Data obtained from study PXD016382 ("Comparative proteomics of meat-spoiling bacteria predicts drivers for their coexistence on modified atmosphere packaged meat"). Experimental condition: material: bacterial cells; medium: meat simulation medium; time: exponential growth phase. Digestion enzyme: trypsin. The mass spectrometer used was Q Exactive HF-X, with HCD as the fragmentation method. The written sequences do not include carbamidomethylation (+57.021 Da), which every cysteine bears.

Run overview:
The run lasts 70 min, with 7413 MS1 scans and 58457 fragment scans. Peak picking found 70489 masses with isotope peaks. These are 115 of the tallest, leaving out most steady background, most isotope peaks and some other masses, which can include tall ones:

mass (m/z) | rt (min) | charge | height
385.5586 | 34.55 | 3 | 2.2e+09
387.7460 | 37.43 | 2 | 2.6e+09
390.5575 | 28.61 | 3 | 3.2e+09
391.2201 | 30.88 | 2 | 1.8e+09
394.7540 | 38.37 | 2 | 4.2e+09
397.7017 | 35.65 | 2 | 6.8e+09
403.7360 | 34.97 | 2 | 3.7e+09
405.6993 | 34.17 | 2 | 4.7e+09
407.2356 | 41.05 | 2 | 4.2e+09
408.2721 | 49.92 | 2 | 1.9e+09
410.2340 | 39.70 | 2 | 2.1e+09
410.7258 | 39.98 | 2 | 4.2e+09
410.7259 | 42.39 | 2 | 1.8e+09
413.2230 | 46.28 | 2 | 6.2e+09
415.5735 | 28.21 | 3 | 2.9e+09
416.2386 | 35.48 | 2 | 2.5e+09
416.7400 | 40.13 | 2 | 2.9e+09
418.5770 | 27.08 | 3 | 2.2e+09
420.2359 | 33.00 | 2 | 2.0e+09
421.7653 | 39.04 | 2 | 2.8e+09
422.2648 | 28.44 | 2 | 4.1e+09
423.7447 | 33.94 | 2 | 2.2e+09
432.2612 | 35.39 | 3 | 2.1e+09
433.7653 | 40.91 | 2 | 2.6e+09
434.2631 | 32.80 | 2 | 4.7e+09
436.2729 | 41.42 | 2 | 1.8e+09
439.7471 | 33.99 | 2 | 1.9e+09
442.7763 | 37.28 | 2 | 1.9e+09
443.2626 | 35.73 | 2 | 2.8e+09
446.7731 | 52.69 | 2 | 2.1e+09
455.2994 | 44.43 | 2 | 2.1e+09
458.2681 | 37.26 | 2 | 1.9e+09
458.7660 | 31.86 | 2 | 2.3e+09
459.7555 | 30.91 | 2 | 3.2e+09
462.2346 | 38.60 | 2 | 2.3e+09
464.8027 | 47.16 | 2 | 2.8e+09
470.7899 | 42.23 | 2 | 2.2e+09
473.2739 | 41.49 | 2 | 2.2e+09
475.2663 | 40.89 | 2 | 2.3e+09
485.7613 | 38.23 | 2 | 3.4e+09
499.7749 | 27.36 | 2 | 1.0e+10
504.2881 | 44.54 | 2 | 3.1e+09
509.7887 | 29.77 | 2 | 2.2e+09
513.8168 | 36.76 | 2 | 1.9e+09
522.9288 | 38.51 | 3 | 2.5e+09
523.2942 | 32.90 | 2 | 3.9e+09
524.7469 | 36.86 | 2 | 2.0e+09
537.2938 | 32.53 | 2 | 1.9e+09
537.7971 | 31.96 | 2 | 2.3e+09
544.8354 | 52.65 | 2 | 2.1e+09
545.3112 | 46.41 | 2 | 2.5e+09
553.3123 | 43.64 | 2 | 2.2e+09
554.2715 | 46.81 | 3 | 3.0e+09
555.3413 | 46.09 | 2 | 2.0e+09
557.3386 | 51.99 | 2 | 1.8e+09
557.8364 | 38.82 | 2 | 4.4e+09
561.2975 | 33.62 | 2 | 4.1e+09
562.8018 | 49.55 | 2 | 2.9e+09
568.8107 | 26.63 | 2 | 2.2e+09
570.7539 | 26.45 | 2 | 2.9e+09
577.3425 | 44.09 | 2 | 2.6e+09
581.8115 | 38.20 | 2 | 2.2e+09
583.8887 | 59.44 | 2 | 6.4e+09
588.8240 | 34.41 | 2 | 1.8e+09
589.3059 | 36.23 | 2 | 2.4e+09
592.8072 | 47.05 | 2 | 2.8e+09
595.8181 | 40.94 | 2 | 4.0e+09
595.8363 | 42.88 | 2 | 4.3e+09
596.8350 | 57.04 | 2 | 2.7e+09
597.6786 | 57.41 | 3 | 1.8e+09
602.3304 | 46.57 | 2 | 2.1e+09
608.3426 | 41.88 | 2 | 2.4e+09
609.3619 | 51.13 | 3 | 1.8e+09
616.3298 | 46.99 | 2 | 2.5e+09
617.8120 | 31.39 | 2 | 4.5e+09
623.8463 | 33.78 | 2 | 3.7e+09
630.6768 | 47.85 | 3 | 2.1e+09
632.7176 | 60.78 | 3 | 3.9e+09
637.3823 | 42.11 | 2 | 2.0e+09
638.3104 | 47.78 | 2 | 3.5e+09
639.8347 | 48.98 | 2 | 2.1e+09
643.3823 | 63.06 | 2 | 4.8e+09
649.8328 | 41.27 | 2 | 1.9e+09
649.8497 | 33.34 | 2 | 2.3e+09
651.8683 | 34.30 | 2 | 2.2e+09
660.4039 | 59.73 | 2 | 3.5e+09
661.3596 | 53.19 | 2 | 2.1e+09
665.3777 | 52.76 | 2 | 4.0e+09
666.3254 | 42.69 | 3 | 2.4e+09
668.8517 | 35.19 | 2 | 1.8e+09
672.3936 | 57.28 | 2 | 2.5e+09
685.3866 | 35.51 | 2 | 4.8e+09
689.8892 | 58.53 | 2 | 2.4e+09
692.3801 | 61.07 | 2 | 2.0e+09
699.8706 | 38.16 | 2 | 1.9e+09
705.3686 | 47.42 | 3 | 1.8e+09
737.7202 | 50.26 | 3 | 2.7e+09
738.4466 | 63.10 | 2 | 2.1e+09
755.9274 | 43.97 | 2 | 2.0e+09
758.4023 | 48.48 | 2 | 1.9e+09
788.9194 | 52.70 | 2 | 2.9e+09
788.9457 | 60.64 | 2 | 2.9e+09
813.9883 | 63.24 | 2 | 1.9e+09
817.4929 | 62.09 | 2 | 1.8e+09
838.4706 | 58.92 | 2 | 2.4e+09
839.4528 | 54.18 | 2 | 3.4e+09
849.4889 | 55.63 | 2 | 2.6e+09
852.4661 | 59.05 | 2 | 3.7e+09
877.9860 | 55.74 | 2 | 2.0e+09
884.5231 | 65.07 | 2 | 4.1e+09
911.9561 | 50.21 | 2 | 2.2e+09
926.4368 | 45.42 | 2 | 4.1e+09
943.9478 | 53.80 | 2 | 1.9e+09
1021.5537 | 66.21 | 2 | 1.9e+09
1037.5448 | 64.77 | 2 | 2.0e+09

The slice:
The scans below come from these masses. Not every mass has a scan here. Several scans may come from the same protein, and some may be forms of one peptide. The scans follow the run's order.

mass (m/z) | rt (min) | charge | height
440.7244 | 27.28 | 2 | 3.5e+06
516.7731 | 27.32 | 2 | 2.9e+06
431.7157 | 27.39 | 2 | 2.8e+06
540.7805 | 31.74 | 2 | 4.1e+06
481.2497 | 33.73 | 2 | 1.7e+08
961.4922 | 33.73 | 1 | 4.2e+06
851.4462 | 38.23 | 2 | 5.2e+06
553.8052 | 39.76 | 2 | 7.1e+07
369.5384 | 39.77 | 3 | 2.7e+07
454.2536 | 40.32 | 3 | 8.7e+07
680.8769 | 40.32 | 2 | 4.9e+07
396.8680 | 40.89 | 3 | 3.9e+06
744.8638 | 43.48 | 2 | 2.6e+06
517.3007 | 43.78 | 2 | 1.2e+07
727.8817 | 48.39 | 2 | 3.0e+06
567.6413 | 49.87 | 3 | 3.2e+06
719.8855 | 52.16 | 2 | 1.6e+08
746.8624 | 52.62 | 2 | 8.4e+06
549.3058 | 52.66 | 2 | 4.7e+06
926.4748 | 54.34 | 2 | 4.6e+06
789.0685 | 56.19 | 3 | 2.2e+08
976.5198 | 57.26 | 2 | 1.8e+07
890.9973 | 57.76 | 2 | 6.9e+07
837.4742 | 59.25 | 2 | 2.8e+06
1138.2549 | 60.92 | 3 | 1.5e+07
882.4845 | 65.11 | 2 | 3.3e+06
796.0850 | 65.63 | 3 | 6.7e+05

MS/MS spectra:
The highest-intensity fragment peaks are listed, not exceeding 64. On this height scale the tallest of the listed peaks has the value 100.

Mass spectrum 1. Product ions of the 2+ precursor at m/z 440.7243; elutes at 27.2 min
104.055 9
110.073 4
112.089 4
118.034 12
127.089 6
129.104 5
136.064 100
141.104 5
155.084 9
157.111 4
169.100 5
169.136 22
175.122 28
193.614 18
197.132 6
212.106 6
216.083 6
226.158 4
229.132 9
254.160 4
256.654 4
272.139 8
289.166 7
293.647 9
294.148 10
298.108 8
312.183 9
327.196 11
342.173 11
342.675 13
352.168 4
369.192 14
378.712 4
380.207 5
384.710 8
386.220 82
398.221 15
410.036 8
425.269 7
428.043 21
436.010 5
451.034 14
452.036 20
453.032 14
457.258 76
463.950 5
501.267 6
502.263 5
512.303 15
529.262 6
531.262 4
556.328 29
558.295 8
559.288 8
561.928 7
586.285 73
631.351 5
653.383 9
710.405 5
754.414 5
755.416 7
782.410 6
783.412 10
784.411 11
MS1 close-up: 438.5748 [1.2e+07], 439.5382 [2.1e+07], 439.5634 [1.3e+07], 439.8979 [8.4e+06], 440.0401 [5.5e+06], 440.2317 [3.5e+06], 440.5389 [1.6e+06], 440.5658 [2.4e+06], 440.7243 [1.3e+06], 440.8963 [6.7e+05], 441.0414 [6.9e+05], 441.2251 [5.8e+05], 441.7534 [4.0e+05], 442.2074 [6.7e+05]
Leading candidate: (pyro)-EDAASLHR [35%]
Labelled peaks: immonium H (110.073) | immonium R-NH3 (112.089) | y1-H2O (157.111) | y1 (175.122) | y4^2 (256.654) | b3 (298.108) | y2 (312.183) | y3 (425.269) | y4 (512.303)

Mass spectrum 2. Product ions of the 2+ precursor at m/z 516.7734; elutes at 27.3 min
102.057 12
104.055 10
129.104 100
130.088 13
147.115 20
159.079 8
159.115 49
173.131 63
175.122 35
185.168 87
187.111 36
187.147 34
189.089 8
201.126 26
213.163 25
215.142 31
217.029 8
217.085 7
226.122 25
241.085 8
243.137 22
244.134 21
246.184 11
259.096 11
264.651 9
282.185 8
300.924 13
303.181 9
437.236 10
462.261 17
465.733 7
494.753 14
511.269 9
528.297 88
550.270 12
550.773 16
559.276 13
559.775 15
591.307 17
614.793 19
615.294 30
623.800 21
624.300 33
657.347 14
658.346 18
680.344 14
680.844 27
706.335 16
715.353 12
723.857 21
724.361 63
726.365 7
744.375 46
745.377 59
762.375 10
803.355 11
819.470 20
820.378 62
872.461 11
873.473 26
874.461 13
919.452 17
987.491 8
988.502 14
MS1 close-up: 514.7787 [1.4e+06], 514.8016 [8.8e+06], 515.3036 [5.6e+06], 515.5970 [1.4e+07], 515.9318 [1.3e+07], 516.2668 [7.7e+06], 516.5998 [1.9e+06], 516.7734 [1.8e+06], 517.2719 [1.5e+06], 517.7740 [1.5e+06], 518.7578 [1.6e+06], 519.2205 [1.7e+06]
Leading candidate: IVNN(deam)ESEVK [95%]
Labelled peaks: immonium E (102.057) | y1-H2O (129.104) | y1-NH3 (130.088) | y1 (147.115) | a2 (185.168) | b2 (213.163) | y2 (246.184) | y4 (462.261) | y5 (591.307) | y6 (706.335) | y7-NH3 (803.355) | y7 (820.378) | y8 (919.452)

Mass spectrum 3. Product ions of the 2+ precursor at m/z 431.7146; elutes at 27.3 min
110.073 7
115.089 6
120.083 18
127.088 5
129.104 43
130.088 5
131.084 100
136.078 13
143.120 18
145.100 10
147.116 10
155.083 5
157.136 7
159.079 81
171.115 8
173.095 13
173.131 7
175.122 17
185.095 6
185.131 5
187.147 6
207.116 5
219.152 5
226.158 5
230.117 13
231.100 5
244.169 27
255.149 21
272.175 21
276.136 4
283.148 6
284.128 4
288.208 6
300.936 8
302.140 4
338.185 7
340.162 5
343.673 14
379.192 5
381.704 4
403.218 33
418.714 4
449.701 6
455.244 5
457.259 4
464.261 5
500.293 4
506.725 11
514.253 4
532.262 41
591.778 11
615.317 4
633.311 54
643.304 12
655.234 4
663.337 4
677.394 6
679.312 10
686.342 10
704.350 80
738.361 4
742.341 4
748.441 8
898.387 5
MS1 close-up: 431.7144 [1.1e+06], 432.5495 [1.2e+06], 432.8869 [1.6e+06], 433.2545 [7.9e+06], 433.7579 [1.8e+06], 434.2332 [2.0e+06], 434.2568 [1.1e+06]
Leading candidate: SAATEMPR [99%]
Labelled peaks: a2 (131.084) | int. AT-CO (145.100) | int. AT-H2O (155.083) | b2 (159.079) | int. AT (173.095) | y1 (175.122) | b3 (230.117) | int. TE (231.100) | y2-NH3 (255.149) | y2 (272.175) | int. ATE-H2O (284.128) | int. ATE (302.140) | y6-H2O^2 (343.673) | y7-H2O^2 (379.192) | y3 (403.218) | y4-H2O (514.253) | y4 (532.262) | y5 (633.311) | y6-H2O (686.342) | y6 (704.350)

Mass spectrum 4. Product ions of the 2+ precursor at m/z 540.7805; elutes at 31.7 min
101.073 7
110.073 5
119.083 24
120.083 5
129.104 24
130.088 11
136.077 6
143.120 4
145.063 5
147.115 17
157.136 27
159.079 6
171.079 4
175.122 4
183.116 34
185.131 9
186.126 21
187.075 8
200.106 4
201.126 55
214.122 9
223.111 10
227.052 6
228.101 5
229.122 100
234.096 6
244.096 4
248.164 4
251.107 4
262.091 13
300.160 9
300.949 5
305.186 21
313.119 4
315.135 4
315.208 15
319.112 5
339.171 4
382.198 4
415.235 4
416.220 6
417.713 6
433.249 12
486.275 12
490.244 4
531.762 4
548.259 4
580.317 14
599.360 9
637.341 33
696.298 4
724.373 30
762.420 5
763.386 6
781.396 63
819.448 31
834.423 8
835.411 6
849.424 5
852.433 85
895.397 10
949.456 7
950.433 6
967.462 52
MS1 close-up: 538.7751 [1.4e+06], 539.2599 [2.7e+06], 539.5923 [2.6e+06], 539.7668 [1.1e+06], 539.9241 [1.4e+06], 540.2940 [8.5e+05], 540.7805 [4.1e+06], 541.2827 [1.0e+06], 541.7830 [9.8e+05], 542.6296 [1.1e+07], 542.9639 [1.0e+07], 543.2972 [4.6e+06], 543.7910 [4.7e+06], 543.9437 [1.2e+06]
Leading candidate: LDAGSGFQGTK [99%]
Labelled peaks: immonium Q (101.073) | immonium F (120.083) | y1-H2O (129.104) | y1-NH3 (130.088) | int. GS (145.063) | y1 (147.115) | int. GT (159.079) | int. DA (187.075) | a2 (201.126) | b2 (229.122) | int. DAG (244.096) | y2 (248.164) | b3 (300.160) | y3 (305.186) | b4-H2O (339.171) | y8-H2O^2 (382.198) | y4-H2O (415.235) | y4-NH3 (416.220) | y9-H2O^2 (417.713) | y4 (433.249) | y5 (580.317) | y6 (637.341) | y7 (724.373) | y8-H2O (763.386) | y8 (781.396) | y9-H2O (834.423) | y9-NH3 (835.411) | y9 (852.433) | y10-H2O (949.456) | y10-NH3 (950.433) | y10 (967.462)

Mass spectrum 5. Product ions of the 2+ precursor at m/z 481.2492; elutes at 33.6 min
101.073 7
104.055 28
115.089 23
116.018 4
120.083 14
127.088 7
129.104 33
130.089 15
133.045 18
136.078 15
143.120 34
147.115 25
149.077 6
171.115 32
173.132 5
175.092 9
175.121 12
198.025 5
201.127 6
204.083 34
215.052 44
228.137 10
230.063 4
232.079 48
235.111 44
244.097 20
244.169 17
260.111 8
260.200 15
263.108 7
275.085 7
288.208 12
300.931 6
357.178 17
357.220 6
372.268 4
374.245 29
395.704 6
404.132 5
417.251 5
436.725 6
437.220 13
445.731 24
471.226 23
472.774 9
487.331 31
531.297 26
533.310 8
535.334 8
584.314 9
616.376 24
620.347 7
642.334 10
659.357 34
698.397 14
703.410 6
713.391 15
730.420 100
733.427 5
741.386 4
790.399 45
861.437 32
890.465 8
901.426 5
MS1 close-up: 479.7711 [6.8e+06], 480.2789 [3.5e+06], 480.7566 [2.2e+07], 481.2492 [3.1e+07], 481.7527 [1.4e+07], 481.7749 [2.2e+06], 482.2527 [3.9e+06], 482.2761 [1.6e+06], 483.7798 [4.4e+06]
Leading candidate: ACNELNIK [99%]
Labelled peaks: y1-H2O (129.104) | y1-NH3 (130.089) | immonium C(cam) (133.045) | y1 (147.115) | a2 (204.083) | b2 (232.079) | y4^2 (244.169) | y2 (260.200) | y3-NH3 (357.220) | y3 (374.245) | int. CNE (404.132) | y7-H2O^2 (436.725) | y7-NH3^2 (437.220) | y7^2 (445.731) | int. NELN (471.226) | y4 (487.331) | y5 (616.376) | y6-NH3 (713.391) | y6 (730.420)

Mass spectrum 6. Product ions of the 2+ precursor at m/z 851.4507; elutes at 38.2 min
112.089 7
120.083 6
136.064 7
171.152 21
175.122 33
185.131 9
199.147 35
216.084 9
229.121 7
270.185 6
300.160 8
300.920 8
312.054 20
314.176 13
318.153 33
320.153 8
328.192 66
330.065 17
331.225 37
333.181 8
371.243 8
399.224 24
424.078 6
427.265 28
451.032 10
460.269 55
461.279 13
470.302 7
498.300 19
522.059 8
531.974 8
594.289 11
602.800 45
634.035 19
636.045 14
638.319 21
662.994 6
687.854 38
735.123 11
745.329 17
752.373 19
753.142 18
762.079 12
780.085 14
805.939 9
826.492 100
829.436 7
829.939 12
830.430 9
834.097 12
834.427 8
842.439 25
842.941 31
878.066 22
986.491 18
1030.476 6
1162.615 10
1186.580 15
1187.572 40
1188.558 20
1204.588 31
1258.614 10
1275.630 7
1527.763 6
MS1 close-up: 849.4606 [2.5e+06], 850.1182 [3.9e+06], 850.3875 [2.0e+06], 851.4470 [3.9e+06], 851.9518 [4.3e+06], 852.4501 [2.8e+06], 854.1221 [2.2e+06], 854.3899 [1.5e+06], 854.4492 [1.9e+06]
Leading candidate: VVEVAPCATLSDERR [99%]
Labelled peaks: immonium R-NH3 (112.089) | a2 (171.152) | y1 (175.122) | b2 (199.147) | int. VE (229.121) | int. EVA (300.160) | b3 (328.192) | y2 (331.225) | b4 (427.265) | y3 (460.269) | a5 (470.302) | b5 (498.300) | y10-NH3^2 (594.289) | y10^2 (602.800) | y11^2 (638.319) | y12^2 (687.854) | y13^2 (752.373) | prec-H2O^2 (842.439) | prec-H2O^2 iso1 (842.941) | y10-H2O (1186.580) | y10-NH3 (1187.572) | y10 (1204.588) | y11-NH3 (1258.614) | y11 (1275.630) | b14 (1527.763)

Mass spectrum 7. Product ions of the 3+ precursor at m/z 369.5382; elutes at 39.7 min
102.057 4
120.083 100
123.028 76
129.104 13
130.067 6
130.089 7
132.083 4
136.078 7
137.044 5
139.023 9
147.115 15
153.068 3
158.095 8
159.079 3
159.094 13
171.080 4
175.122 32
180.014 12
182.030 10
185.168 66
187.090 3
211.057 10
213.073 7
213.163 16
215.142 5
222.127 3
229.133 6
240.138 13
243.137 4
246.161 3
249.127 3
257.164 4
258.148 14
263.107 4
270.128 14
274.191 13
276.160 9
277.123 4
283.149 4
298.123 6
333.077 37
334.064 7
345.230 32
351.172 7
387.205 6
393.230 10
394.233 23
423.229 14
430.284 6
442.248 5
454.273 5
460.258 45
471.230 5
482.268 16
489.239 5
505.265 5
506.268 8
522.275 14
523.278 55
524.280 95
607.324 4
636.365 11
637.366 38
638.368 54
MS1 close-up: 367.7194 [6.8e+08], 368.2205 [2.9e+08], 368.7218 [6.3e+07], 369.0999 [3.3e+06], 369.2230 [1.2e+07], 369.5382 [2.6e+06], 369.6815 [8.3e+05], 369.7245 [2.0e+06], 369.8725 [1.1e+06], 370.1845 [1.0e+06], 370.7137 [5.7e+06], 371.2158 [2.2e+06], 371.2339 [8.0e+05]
Leading candidate: EKELFDAVR [99%]
Labelled peaks: a1 (102.057) | immonium F (120.083) | y1-NH3 (158.095) | y1 (175.122) | b2-H2O (240.138) | y2-NH3 (257.164) | b2 (258.148) | y2 (274.191) | y3 (345.230) | y4-H2O (442.248) | y4 (460.258) | b4-H2O (482.268) | y5 (607.324)

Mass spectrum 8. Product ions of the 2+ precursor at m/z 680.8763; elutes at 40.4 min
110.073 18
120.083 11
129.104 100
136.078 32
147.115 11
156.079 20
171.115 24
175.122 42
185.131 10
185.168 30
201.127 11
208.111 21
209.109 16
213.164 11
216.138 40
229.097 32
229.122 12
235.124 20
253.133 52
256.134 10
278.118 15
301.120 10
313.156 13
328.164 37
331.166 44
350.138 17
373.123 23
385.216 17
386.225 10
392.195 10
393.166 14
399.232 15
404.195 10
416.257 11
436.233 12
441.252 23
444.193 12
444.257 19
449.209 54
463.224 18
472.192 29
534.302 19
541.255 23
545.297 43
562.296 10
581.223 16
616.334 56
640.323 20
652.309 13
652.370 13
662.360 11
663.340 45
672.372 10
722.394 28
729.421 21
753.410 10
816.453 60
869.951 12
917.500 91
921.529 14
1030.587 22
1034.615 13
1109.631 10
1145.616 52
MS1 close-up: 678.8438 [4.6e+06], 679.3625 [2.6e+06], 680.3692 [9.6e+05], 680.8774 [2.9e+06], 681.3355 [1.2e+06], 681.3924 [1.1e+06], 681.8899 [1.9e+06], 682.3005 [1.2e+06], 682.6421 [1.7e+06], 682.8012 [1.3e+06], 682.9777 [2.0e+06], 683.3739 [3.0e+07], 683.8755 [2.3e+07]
Leading candidate: SKDITSIAPAMAR [99%]
Labelled peaks: y1 (175.122) | b2 (216.138) | b3-H2O (313.156) | b3 (331.166) | a4 (416.257) | b4 (444.257) | b5 (545.297) | y6 (616.334) | y7 (729.421) | b8 (816.453) | y9 (917.500) | y10 (1030.587) | y11 (1145.616)

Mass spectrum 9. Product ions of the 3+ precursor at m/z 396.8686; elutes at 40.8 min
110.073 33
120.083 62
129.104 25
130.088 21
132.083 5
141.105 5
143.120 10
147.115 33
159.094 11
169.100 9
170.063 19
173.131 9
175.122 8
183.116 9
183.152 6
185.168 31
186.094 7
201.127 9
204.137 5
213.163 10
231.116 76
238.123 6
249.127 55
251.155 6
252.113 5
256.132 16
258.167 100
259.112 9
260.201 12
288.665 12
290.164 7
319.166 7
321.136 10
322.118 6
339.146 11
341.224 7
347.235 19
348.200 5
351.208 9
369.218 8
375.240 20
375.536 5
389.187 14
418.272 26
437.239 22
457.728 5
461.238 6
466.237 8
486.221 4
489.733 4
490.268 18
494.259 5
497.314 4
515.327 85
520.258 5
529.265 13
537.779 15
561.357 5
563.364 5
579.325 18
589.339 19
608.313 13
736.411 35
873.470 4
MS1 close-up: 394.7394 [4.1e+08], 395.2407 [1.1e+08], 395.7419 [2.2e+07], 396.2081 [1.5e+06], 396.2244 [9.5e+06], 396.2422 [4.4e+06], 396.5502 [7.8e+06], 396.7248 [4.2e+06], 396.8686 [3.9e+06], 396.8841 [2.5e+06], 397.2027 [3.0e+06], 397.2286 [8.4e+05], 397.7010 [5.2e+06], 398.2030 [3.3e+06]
Leading candidate: PIHLDM(ox)FGDK [80%]
Labelled peaks: immonium H (110.073) | immonium F (120.083) | y1-H2O (129.104) | y1-NH3 (130.088) | y1 (147.115) | a2 (183.152) | b5^2 (288.665) | y3 (319.166) | prec-CH4SO^3 (375.536) | y8-CH4SO^2 (457.728) | y4 (466.237) | y8^2 (489.733)

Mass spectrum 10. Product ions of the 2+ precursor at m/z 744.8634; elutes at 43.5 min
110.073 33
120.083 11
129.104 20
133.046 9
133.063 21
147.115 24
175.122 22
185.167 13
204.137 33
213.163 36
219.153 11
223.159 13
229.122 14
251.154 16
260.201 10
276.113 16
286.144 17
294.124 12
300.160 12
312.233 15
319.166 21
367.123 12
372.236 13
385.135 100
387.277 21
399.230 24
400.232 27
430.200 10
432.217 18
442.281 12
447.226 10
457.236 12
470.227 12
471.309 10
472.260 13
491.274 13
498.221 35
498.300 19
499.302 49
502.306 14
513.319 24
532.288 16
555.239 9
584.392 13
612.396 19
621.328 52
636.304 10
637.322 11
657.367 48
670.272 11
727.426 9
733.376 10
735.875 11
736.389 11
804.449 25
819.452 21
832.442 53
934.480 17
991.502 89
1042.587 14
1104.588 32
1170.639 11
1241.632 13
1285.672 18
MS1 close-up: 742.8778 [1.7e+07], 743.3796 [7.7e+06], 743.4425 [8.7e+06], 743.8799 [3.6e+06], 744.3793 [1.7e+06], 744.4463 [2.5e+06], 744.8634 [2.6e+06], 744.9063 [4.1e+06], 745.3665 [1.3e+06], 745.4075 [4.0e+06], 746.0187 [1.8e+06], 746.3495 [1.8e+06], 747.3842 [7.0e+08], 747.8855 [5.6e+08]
Leading candidate: no confident match

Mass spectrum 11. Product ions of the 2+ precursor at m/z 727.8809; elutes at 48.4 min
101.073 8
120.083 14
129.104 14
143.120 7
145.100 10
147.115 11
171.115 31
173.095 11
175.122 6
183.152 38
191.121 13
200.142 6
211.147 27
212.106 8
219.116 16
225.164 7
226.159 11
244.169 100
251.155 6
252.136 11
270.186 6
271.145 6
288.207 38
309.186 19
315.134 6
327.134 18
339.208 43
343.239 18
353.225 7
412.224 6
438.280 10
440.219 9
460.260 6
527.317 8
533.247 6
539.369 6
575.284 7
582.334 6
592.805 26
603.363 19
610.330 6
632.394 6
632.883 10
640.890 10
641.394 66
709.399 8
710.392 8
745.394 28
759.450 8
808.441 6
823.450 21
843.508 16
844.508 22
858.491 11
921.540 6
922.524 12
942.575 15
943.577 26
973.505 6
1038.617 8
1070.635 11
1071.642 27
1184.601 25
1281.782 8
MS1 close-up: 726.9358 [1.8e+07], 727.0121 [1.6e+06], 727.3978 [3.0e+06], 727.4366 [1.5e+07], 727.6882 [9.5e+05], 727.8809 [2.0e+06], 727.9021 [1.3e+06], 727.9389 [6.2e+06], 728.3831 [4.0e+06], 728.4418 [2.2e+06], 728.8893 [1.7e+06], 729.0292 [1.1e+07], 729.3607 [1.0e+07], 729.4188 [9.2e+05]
Leading candidate: AFANEVGYPIM(ox)VK [90%]
Labelled peaks: immonium F (120.083) | y1-H2O (129.104) | y1 (147.115) | a2 (191.121) | b2 (219.116) | y7^2 (412.224) | b5 (533.247) | y5 (603.363) | y7-CH4SO (759.450) | y7 (823.450) | y8 (922.524)
Probable co-eluting peptide: VAVPNDIGIDGDIR [z=2] - b2 (171.115) | y1 (175.122) | b3 (270.186) | y2 (288.207) | y4 (460.260) | y5 (575.284) | b7 (709.399) | y7 (745.394) | y9 (973.505) | y11 (1184.601)

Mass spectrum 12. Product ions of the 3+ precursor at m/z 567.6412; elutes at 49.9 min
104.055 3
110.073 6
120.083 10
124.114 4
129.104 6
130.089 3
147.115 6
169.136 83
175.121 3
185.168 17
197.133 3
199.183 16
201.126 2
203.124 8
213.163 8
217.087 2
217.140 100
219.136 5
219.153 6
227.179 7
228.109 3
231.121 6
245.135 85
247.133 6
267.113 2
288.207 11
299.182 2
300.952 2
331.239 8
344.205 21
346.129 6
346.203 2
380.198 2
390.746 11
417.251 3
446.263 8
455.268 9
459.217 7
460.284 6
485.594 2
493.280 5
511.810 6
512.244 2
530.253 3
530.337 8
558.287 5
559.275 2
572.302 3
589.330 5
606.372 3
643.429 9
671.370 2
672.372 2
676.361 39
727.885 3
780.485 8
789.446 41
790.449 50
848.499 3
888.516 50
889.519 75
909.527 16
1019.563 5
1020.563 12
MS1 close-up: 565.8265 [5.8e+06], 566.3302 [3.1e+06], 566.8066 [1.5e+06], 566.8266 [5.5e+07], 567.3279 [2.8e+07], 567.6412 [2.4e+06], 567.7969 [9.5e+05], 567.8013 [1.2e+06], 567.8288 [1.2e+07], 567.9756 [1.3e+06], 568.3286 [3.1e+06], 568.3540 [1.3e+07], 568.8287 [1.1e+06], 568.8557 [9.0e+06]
Leading candidate: FVGPKPIHLDMFGDK [60%]
Labelled peaks: immonium M (104.055) | immonium H (110.073) | immonium F (120.083) | y1-NH3 (130.089) | y1 (147.115) | a2 (219.153) | y13^2 (727.885)

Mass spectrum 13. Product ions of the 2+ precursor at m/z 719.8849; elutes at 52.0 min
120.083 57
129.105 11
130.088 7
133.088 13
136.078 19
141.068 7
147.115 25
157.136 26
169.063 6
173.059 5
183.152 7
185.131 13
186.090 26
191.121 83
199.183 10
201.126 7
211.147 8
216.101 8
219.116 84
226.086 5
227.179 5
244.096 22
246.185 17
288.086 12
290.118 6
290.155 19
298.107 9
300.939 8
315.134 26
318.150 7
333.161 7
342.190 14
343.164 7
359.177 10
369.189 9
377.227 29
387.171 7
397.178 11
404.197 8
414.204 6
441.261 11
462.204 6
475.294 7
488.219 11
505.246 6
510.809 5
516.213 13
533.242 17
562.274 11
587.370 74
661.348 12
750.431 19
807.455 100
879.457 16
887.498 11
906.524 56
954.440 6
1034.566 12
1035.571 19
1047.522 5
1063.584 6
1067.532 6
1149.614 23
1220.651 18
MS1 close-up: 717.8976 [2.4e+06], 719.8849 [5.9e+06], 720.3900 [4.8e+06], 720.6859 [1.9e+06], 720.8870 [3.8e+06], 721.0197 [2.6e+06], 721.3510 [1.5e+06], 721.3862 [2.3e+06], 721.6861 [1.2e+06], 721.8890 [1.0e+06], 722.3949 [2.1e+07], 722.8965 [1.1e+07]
Compared with scan 11, the neutral mass is about 15.99 Da lighter. Shared peaks include that scan's b2, b5 and y1. Moved by the same mass: scan 11's y5 to 587.370, y7 to 807.455, y8 to 906.524.
Leading candidate: AFANEVGYPIMVK [99%]
Labelled peaks: immonium F (120.083) | y1-H2O (129.105) | y1-NH3 (130.088) | immonium Y (136.078) | y1 (147.115) | int. PI-CO (183.152) | int. AN (186.090) | a2 (191.121) | int. PI (211.147) | int. NE-CO (216.101) | b2 (219.116) | int. NE-H2O (226.086) | int. NE (244.096) | y2 (246.185) | b3 (290.155) | int. ANE (315.134) | int. GYP (318.150) | int. FAN (333.161) | int. PIM (342.190) | int. NEV (343.164) | y3 (377.227) | b4-NH3 (387.171) | b4 (404.197) | int. ANEV (414.204) | int. PIMV (441.261) | int. FANE (462.204) | a5 (505.246) | b5-NH3 (516.213) | b5 (533.242) | y5 (587.370) | y6 (750.431) | y7 (807.455) | y8 (906.524) | y9 (1035.571) | y10 (1149.614) | y11 (1220.651)

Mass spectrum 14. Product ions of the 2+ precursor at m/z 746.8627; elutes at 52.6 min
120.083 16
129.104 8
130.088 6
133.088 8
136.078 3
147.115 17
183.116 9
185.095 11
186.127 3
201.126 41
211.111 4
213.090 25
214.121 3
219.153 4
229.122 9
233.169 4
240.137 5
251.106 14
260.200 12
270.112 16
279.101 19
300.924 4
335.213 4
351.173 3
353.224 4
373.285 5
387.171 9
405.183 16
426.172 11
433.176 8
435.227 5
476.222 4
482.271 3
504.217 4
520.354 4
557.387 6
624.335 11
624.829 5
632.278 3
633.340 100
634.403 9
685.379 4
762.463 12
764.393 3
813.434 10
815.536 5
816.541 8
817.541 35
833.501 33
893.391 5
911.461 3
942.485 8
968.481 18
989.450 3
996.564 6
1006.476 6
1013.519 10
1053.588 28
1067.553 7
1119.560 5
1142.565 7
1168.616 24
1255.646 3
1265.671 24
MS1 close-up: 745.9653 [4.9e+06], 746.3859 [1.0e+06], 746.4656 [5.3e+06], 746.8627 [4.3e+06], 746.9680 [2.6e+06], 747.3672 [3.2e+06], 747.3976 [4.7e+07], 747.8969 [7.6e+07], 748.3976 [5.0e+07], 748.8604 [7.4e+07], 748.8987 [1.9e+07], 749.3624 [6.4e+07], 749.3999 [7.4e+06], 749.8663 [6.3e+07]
Leading candidate: DYFVGFETVSSNK [99%]
Labelled peaks: immonium F (120.083) | y1-H2O (129.104) | y1-NH3 (130.088) | immonium Y (136.078) | y1 (147.115) | a2 (251.106) | b2 (279.101) | b3 (426.172) | y4 (435.227) | y7 (764.393) | y8 (911.461) | y9 (968.481) | y10 (1067.553)

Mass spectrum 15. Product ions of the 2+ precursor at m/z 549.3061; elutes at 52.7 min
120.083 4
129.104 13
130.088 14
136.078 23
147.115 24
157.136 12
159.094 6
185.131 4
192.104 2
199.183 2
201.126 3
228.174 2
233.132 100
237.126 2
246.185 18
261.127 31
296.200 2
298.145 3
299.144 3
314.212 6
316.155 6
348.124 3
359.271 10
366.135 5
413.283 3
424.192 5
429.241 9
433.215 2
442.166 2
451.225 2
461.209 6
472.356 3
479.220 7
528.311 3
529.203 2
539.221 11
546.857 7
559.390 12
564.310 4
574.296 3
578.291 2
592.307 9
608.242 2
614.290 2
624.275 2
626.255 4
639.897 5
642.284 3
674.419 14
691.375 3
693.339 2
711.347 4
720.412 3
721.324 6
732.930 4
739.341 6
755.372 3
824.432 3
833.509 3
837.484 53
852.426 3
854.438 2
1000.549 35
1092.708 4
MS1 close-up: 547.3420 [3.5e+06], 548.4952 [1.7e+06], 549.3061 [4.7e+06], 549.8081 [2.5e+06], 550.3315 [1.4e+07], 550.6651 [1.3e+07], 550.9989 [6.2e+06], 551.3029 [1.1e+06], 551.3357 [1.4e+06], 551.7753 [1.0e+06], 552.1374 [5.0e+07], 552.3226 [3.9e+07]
Leading candidate: PYYDSLLVK [99%]
Labelled peaks: y1-H2O (129.104) | y1-NH3 (130.088) | immonium Y (136.078) | y1 (147.115) | int. SL (201.126) | y2-H2O (228.174) | a2 (233.132) | y2 (246.185) | b2 (261.127) | int. SLL-H2O (296.200) | int. DSL-H2O (298.145) | int. SLL (314.212) | int. DSL (316.155) | int. YDS-H2O (348.124) | y3 (359.271) | int. YDS (366.135) | int. SLLV (413.283) | b3 (424.192) | int. DSLL (429.241) | int. YYD (442.166) | y4 (472.356) | int. YDSL (479.220) | int. YYDS (529.203) | b4 (539.221) | y5 (559.390) | b5-H2O (608.242) | b5 (626.255) | y6 (674.419) | a6 (711.347) | b6-H2O (721.324) | b6 (739.341) | a7 (824.432) | y7 (837.484) | b7 (852.426) | y8 (1000.549)

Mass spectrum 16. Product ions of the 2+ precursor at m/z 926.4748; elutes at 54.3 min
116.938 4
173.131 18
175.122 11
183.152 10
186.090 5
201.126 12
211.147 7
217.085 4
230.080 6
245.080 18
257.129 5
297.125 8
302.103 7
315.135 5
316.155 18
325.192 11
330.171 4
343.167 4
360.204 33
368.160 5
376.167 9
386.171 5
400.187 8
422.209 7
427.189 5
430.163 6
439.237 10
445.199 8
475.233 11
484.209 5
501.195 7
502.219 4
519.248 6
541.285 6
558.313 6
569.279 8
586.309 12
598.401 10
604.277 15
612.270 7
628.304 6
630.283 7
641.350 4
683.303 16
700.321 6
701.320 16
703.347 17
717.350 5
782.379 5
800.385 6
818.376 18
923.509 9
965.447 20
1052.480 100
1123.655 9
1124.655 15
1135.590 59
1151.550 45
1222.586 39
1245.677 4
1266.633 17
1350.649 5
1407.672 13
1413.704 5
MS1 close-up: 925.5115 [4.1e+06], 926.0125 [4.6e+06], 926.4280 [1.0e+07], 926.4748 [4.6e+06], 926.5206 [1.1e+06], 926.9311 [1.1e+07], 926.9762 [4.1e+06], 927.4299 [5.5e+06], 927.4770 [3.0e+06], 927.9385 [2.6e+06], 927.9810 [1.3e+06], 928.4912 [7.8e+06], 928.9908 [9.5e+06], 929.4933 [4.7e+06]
Leading candidate: PLNNFMPDTGVINTYR [99%]
Labelled peaks: y1 (175.122) | a2 (183.152) | b2 (211.147) | b3 (325.192) | int. NNF (376.167) | b4-NH3 (422.209) | b4 (439.237) | a5 (558.313) | b5-NH3 (569.279) | b5 (586.309) | b6-NH3 (700.321) | b6 (717.350) | y8 (923.509) | y10 (1135.590) | y11 (1266.633) | b13 (1413.704)

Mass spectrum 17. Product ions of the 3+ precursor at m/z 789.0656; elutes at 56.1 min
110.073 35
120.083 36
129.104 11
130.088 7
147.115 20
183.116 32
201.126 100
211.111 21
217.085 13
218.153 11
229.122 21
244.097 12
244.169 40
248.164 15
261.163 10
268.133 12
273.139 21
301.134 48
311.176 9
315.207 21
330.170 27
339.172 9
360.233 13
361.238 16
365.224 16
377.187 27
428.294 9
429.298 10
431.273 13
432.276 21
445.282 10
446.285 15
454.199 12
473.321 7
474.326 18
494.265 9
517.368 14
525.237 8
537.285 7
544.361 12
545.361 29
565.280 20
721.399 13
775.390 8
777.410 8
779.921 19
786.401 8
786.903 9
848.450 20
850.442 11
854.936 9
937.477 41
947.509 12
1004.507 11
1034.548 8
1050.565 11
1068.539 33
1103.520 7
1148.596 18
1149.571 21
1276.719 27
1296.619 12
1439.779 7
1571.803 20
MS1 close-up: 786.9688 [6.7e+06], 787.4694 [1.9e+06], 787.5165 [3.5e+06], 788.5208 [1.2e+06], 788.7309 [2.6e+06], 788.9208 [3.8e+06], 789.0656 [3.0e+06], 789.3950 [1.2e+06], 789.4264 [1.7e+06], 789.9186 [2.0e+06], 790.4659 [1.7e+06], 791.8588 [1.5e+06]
Leading candidate: EVGADAIHPGYGFLSENLEFAK as its M+1 isotope [99%]
Labelled peaks: immonium H (110.073) | immonium F (120.083) | y1-H2O (129.104) | y1-NH3 (130.088) | y1 (147.115) | y3^2 (183.116) | a2 (201.126) | b2-H2O (211.111) | int. SE (217.085) | y2 (218.153) | b2 (229.122) | int. EN (244.097) | int. FL (261.163) | b3-H2O (268.133) | int. LSE (330.170) | b4-H2O (339.172) | y3 (365.224) | b5-H2O (454.199) | y4 (494.265) | b6-H2O (525.237) | y6 (721.399) | b8-H2O (775.390) | y14^2 (786.401) | y14^2 iso1 (786.903) | y7 (850.442) | y15^2 (854.936) | y8 (937.477) | y18^2 (1004.507) | y9 (1050.565) | y20^2 (1068.539) | b13-H2O (1296.619) | y14 (1571.803)

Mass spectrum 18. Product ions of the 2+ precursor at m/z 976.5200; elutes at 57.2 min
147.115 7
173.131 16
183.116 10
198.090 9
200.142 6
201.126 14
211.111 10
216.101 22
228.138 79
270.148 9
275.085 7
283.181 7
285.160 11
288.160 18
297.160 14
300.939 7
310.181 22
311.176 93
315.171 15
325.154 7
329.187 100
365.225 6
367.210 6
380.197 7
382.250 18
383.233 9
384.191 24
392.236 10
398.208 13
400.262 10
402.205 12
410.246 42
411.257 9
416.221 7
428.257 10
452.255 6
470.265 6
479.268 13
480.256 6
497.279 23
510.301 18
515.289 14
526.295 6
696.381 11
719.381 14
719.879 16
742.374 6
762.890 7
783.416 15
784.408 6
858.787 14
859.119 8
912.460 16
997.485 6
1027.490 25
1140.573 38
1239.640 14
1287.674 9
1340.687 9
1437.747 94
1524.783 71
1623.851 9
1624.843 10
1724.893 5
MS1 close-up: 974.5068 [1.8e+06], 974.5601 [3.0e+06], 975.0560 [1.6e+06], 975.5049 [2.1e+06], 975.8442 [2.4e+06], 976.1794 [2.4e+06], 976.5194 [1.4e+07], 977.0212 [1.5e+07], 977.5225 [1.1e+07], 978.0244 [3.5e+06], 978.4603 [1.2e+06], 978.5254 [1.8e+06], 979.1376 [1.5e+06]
Leading candidate: INTVSPTVLDESWSIYK [99%]
Labelled peaks: y1 (147.115) | int. TV-CO (173.131) | int. TV-H2O (183.116) | int. NT-H2O (198.090) | a2 (200.142) | int. TV (201.126) | b2-NH3 (211.111) | int. NT (216.101) | b2 (228.138) | int. TVS-H2O (270.148) | int. TVS (288.160) | int. NTV-H2O (297.160) | y2 (310.181) | b3-H2O (311.176) | int. NTV (315.171) | b3 (329.187) | a4 (400.262) | int. NTVS (402.205) | b4-H2O (410.246) | b4 (428.257) | b5-H2O (497.279) | y4 (510.301) | b5 (515.289) | int. PTVLD (526.295) | y5 (696.381) | y12^2 (719.381) | y12^2 iso1 (719.879) | y13^2 (762.890) | y6 (783.416) | y7 (912.460) | y8 (1027.490) | y9 (1140.573) | y10 (1239.640) | y11 (1340.687) | y12 (1437.747) | y13 (1524.783) | y14 (1623.851) | b15-H2O (1624.843) | y15 (1724.893)

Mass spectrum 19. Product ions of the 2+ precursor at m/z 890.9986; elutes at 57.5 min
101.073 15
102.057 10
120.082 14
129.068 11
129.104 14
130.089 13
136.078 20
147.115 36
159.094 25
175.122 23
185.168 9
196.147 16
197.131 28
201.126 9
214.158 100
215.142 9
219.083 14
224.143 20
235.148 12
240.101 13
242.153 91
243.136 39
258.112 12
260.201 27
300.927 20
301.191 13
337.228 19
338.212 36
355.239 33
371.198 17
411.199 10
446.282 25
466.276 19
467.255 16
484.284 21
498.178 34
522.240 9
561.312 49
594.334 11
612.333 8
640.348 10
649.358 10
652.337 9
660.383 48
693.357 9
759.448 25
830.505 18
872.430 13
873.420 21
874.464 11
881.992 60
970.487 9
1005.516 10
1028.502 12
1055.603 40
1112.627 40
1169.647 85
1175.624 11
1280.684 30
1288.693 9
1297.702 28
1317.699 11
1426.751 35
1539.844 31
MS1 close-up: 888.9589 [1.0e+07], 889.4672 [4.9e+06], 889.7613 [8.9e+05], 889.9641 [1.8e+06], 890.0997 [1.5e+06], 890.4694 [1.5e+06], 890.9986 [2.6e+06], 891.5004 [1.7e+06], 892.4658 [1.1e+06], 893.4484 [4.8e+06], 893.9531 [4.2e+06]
Leading candidate: QILEQGGPQAVVDWIK [99%]
Labelled peaks: a1 (101.073) | immonium E (102.057) | y1-H2O (129.104) | y1-NH3 (130.089) | y1 (147.115) | immonium W (159.094) | a2 (214.158) | int. LE-CO (215.142) | b2-H2O (224.143) | int. EQ-H2O (240.101) | b2 (242.153) | int. LE (243.136) | int. EQ (258.112) | y2 (260.201) | b3-H2O (337.228) | b3-NH3 (338.212) | b3 (355.239) | int. LEQ (371.198) | y3 (446.282) | b4-H2O (466.276) | b4-NH3 (467.255) | b4 (484.284) | y4 (561.312) | b5-H2O (594.334) | y12-H2O^2 (640.348) | y12^2 (649.358) | b6-NH3 (652.337) | y5 (660.383) | y6 (759.448) | prec-H2O^2 (881.992) | b10-NH3 (1005.516) | y9 (1055.603) | y10 (1112.627) | y11 (1169.647) | y12-NH3 (1280.684) | y12 (1297.702) | b13-H2O (1317.699) | y13 (1426.751) | y14 (1539.844)

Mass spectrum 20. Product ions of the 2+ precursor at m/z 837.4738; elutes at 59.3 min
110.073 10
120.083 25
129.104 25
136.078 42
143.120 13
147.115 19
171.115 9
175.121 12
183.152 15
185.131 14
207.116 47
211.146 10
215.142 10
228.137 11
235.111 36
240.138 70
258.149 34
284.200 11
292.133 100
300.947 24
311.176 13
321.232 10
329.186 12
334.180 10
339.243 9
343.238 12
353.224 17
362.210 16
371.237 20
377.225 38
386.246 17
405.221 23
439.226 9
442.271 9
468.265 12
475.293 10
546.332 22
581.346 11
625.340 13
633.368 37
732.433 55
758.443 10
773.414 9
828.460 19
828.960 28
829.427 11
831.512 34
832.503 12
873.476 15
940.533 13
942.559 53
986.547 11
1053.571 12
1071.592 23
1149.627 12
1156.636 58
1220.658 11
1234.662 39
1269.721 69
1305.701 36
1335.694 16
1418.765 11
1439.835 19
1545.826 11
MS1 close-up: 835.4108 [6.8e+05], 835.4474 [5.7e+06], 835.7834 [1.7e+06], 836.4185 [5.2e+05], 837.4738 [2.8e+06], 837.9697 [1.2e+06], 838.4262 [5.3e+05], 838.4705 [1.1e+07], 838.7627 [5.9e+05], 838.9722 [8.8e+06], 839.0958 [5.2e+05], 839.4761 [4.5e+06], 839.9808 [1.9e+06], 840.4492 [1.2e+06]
Leading candidate: KPIDAYLDIEDIIR [90%]
Labelled peaks: immonium Y (136.078) | y1 (175.121) | b3-H2O (321.232) | b3 (339.243) | y6 (758.443) | y13^2 (773.414) | prec-H2O^2 (828.460) | prec-NH3^2 (828.960) | y7 (873.476) | y8 (986.547) | y9 (1149.627) | y10 (1220.658) | y11 (1335.694) | y13 (1545.826)
Probable co-eluting peptide: ASVIAYEPIWAIGTGK [z=2] - y1 (147.115) | b3 (258.149) | b5 (442.271) | y5 (475.293) | y6 (546.332) | y10 (1071.592) | y11 (1234.662) | y12 (1305.701)

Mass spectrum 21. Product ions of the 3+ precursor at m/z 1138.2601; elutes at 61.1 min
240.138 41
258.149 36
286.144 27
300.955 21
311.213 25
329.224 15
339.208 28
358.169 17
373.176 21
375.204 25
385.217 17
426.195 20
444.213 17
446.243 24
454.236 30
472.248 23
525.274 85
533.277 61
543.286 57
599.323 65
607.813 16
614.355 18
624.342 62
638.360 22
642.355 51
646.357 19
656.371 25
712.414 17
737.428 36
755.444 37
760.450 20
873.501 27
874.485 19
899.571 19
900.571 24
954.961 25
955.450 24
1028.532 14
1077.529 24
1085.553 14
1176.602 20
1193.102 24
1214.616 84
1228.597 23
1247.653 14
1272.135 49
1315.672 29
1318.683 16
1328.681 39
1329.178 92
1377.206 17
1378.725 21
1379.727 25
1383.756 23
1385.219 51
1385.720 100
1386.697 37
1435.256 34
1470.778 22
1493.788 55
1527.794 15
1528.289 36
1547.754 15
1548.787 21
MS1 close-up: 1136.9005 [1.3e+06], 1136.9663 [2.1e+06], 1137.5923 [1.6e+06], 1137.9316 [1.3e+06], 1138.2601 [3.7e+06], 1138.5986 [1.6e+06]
Leading candidate: VGTVDAVIISAGSAHFGPLATMTPEDNLLSANNK as its M+2 isotope [98%]
Labelled peaks: b3-H2O (240.138) | b3 (258.149) | int. VDA (286.144) | b4-H2O (339.208) | int. GTVD (373.176) | y3 (375.204) | int. VDAV (385.217) | y4 (446.243) | b5-H2O (454.236) | b5 (472.248) | b6-H2O (525.274) | y5 (533.277) | b6 (543.286) | y11^2 (607.813) | b7-H2O (624.342) | b7 (642.355) | y6 (646.357) | b8-H2O (737.428) | b8 (755.444) | y8 (873.501) | y20^2 (1085.553) | y23^2 (1193.102) | y11 (1214.616) | y25^2 (1272.135) | y12 (1315.672) | y26^2 (1328.681) | y26^2 iso1 (1329.178) | y27^2 (1385.219) | y27^2 iso1 (1385.720) | y30^2 (1527.794) | y30^2 iso1 (1528.289) | y14 (1547.754)

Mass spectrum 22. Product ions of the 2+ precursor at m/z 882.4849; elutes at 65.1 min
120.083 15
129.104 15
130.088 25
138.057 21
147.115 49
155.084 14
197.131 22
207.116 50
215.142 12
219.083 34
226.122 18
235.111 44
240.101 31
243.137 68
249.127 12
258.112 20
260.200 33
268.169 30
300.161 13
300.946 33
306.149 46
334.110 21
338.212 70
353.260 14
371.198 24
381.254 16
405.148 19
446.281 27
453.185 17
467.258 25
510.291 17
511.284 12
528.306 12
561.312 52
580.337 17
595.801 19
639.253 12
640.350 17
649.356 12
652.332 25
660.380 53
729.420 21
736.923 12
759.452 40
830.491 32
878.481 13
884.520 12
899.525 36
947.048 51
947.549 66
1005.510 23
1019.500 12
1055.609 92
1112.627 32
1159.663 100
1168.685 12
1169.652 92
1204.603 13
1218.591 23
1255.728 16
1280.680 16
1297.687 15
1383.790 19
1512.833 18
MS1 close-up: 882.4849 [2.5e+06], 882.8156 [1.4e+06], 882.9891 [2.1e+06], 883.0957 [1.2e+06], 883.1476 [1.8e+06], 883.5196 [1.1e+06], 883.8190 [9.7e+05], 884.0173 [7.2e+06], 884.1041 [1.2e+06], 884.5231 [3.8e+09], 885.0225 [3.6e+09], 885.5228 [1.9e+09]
Relative to scan 19, this peptide measures about 17.03 Da lighter. Recurring here: that scan's y3, y4, y5, y6, y9, y10, y11 and y12^2. Moved by the same mass: that scan's b3 to 338.212, b4 to 467.258.
Leading candidate: (pyro)-QILEQGGPQAVVDWIK [99%]
Labelled peaks: y1-H2O (129.104) | y1-NH3 (130.088) | y1 (147.115) | int. GP (155.084) | a2 (197.131) | b2-H2O (207.116) | int. LE-CO (215.142) | int. PQ (226.122) | int. EQ-H2O (240.101) | int. LE (243.137) | int. EQ (258.112) | y2 (260.200) | b3 (338.212) | int. LEQ (371.198) | y3 (446.281) | b4 (467.258) | y9^2 (528.306) | y4 (561.312) | y12-H2O^2 (640.350) | y12^2 (649.356) | b6 (652.332) | y5 (660.380) | y6 (759.452) | y7 (830.491) | b10 (1005.510) | y9 (1055.609) | y10 (1112.627) | y11 (1169.652) | y12-NH3 (1280.680)
Probable co-eluting peptide: SFAM(ox)ADLPGLIEGASLGVGLGHQFLK [z=3] - b2 (235.111) | b3 (306.149) | b4 (453.185) | b6 (639.253) | y8 (899.525) | b10 (1019.500) | y12 (1255.728) | y14 (1383.790) | y15 (1512.833)

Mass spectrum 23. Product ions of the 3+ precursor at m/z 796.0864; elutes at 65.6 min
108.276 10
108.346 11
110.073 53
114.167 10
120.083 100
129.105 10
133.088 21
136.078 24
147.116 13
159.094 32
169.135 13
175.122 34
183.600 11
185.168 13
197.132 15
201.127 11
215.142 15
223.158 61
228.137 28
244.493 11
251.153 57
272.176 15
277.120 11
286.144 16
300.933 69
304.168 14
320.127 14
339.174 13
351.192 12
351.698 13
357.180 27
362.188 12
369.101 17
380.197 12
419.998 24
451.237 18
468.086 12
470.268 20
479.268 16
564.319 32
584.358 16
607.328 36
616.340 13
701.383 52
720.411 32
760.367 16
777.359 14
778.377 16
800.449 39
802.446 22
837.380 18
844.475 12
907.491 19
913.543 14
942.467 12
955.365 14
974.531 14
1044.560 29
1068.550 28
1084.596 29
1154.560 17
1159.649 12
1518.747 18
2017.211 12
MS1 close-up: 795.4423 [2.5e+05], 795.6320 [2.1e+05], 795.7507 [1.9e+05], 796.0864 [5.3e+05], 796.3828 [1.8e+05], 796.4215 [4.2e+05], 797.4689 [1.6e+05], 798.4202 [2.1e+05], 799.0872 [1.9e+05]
Leading candidate: HIEVQIFGDDFGNIVHLFER as its M+1 isotope [99%]
Labelled peaks: immonium H (110.073) | immonium F (120.083) | y1 (175.122) | a2 (223.158) | int. VQ (228.137) | b2 (251.153) | int. FE (277.120) | b5^2 (304.168) | int. FGD (320.127) | y5^2 (351.192) | b6-H2O^2 (351.698) | int. EVQ (357.180) | b3-H2O (362.188) | b3 (380.197) | y3 (451.237) | int. IEVQ (470.268) | b4 (479.268) | y4 (564.319) | b5 (607.328) | y10^2 (616.340) | y5 (701.383) | b6 (720.411) | y6 (800.449) | b8-NH3 (907.491) | y7 (913.543) | y9 (1084.596) | b10 (1154.560) | y13 (1518.747)

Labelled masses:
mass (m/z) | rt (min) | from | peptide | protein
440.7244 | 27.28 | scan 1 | (pyro)-EDAASLHR (only a guess) | Pyruvate carboxylase (A0A1D2LTM3), if the peptide is right
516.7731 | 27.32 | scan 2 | IVNN(deam)ESEVK | Pyruvate carboxylase (A0A1D2LTM3)
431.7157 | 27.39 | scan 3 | SAATEMPR | Short chain dehydrogenase (A0A1D2K6P8)
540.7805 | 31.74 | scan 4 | LDAGSGFQGTK | Pyruvate carboxylase (A0A1D2LTM3)
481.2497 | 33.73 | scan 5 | ACNELNIK | Pyruvate carboxylase (A0A1D2LTM3)
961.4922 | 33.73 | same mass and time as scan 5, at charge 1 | ACNELNIK | Pyruvate carboxylase (A0A1D2LTM3)
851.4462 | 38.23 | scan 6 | VVEVAPCATLSDERR | Pyruvate carboxylase (A0A1D2LTM3)
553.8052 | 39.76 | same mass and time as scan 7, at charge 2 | EKELFDAVR | Pyruvate carboxylase (A0A1D2LTM3)
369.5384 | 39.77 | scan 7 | EKELFDAVR | Pyruvate carboxylase (A0A1D2LTM3)
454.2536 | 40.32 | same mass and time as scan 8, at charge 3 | SKDITSIAPAMAR | Pyruvate carboxylase (A0A1D2LTM3)
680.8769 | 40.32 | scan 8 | SKDITSIAPAMAR | Pyruvate carboxylase (A0A1D2LTM3)
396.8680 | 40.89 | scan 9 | PIHLDM(ox)FGDK (uncertain) | Pyruvate carboxylase (A0A1D2LTM3), if the peptide is right
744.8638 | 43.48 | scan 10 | unassigned | -
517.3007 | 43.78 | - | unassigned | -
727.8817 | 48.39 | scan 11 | AFANEVGYPIM(ox)VK | Pyruvate carboxylase (A0A1D2LTM3)
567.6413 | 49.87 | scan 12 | FVGPKPIHLDMFGDK (uncertain) | Pyruvate carboxylase (A0A1D2LTM3), if the peptide is right
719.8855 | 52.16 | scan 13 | AFANEVGYPIMVK | Pyruvate carboxylase (A0A1D2LTM3)
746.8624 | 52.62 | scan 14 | DYFVGFETVSSNK | Short chain dehydrogenase (A0A1D2K6P8)
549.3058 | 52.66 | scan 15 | PYYDSLLVK | Pyruvate carboxylase (A0A1D2LTM3)
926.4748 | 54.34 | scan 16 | PLNNFMPDTGVINTYR | Pyruvate carboxylase (A0A1D2LTM3)
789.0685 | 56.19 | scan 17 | EVGADAIHPGYGFLSENLEFAK as its M+1 isotope | Pyruvate carboxylase (A0A1D2LTM3)
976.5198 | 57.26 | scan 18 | INTVSPTVLDESWSIYK | Short chain dehydrogenase (A0A1D2K6P8)
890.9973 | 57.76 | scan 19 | QILEQGGPQAVVDWIK | Pyruvate carboxylase (A0A1D2LTM3)
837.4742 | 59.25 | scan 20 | KPIDAYLDIEDIIR | Pyruvate carboxylase (A0A1D2LTM3)
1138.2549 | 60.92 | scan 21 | VGTVDAVIISAGSAHFGPLATMTPEDNLLSANNK as its M+2 isotope | Short chain dehydrogenase (A0A1D2K6P8)
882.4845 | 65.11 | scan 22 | (pyro)-QILEQGGPQAVVDWIK | Pyruvate carboxylase (A0A1D2LTM3)
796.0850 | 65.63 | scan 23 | HIEVQIFGDDFGNIVHLFER as its M+1 isotope | Pyruvate carboxylase (A0A1D2LTM3)

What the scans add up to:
- Scans 2, 4, 5, 6, 7, 8, 11, 13, 15, 16, 17, 19, 20, 22 and 23: 13 peptides of Pyruvate carboxylase (CNY62_02285, A0A1D2LTM3). These scans cover residues 22-29, 58-71, 75-96, 149-161, 173-181, 211-230, 241-255, 352-367, 376-386, 389-397, 488-496, 512-527 and 553-565 of its 1144 residues. Scans 1, 9 and 12 may belong here too.
- Scans 3, 14, 18 and 21: 4 peptides of Short chain dehydrogenase (CNY62_01520, A0A1D2K6P8). These scans cover residues 53-86, 138-145 and 149-178 of its 200 residues.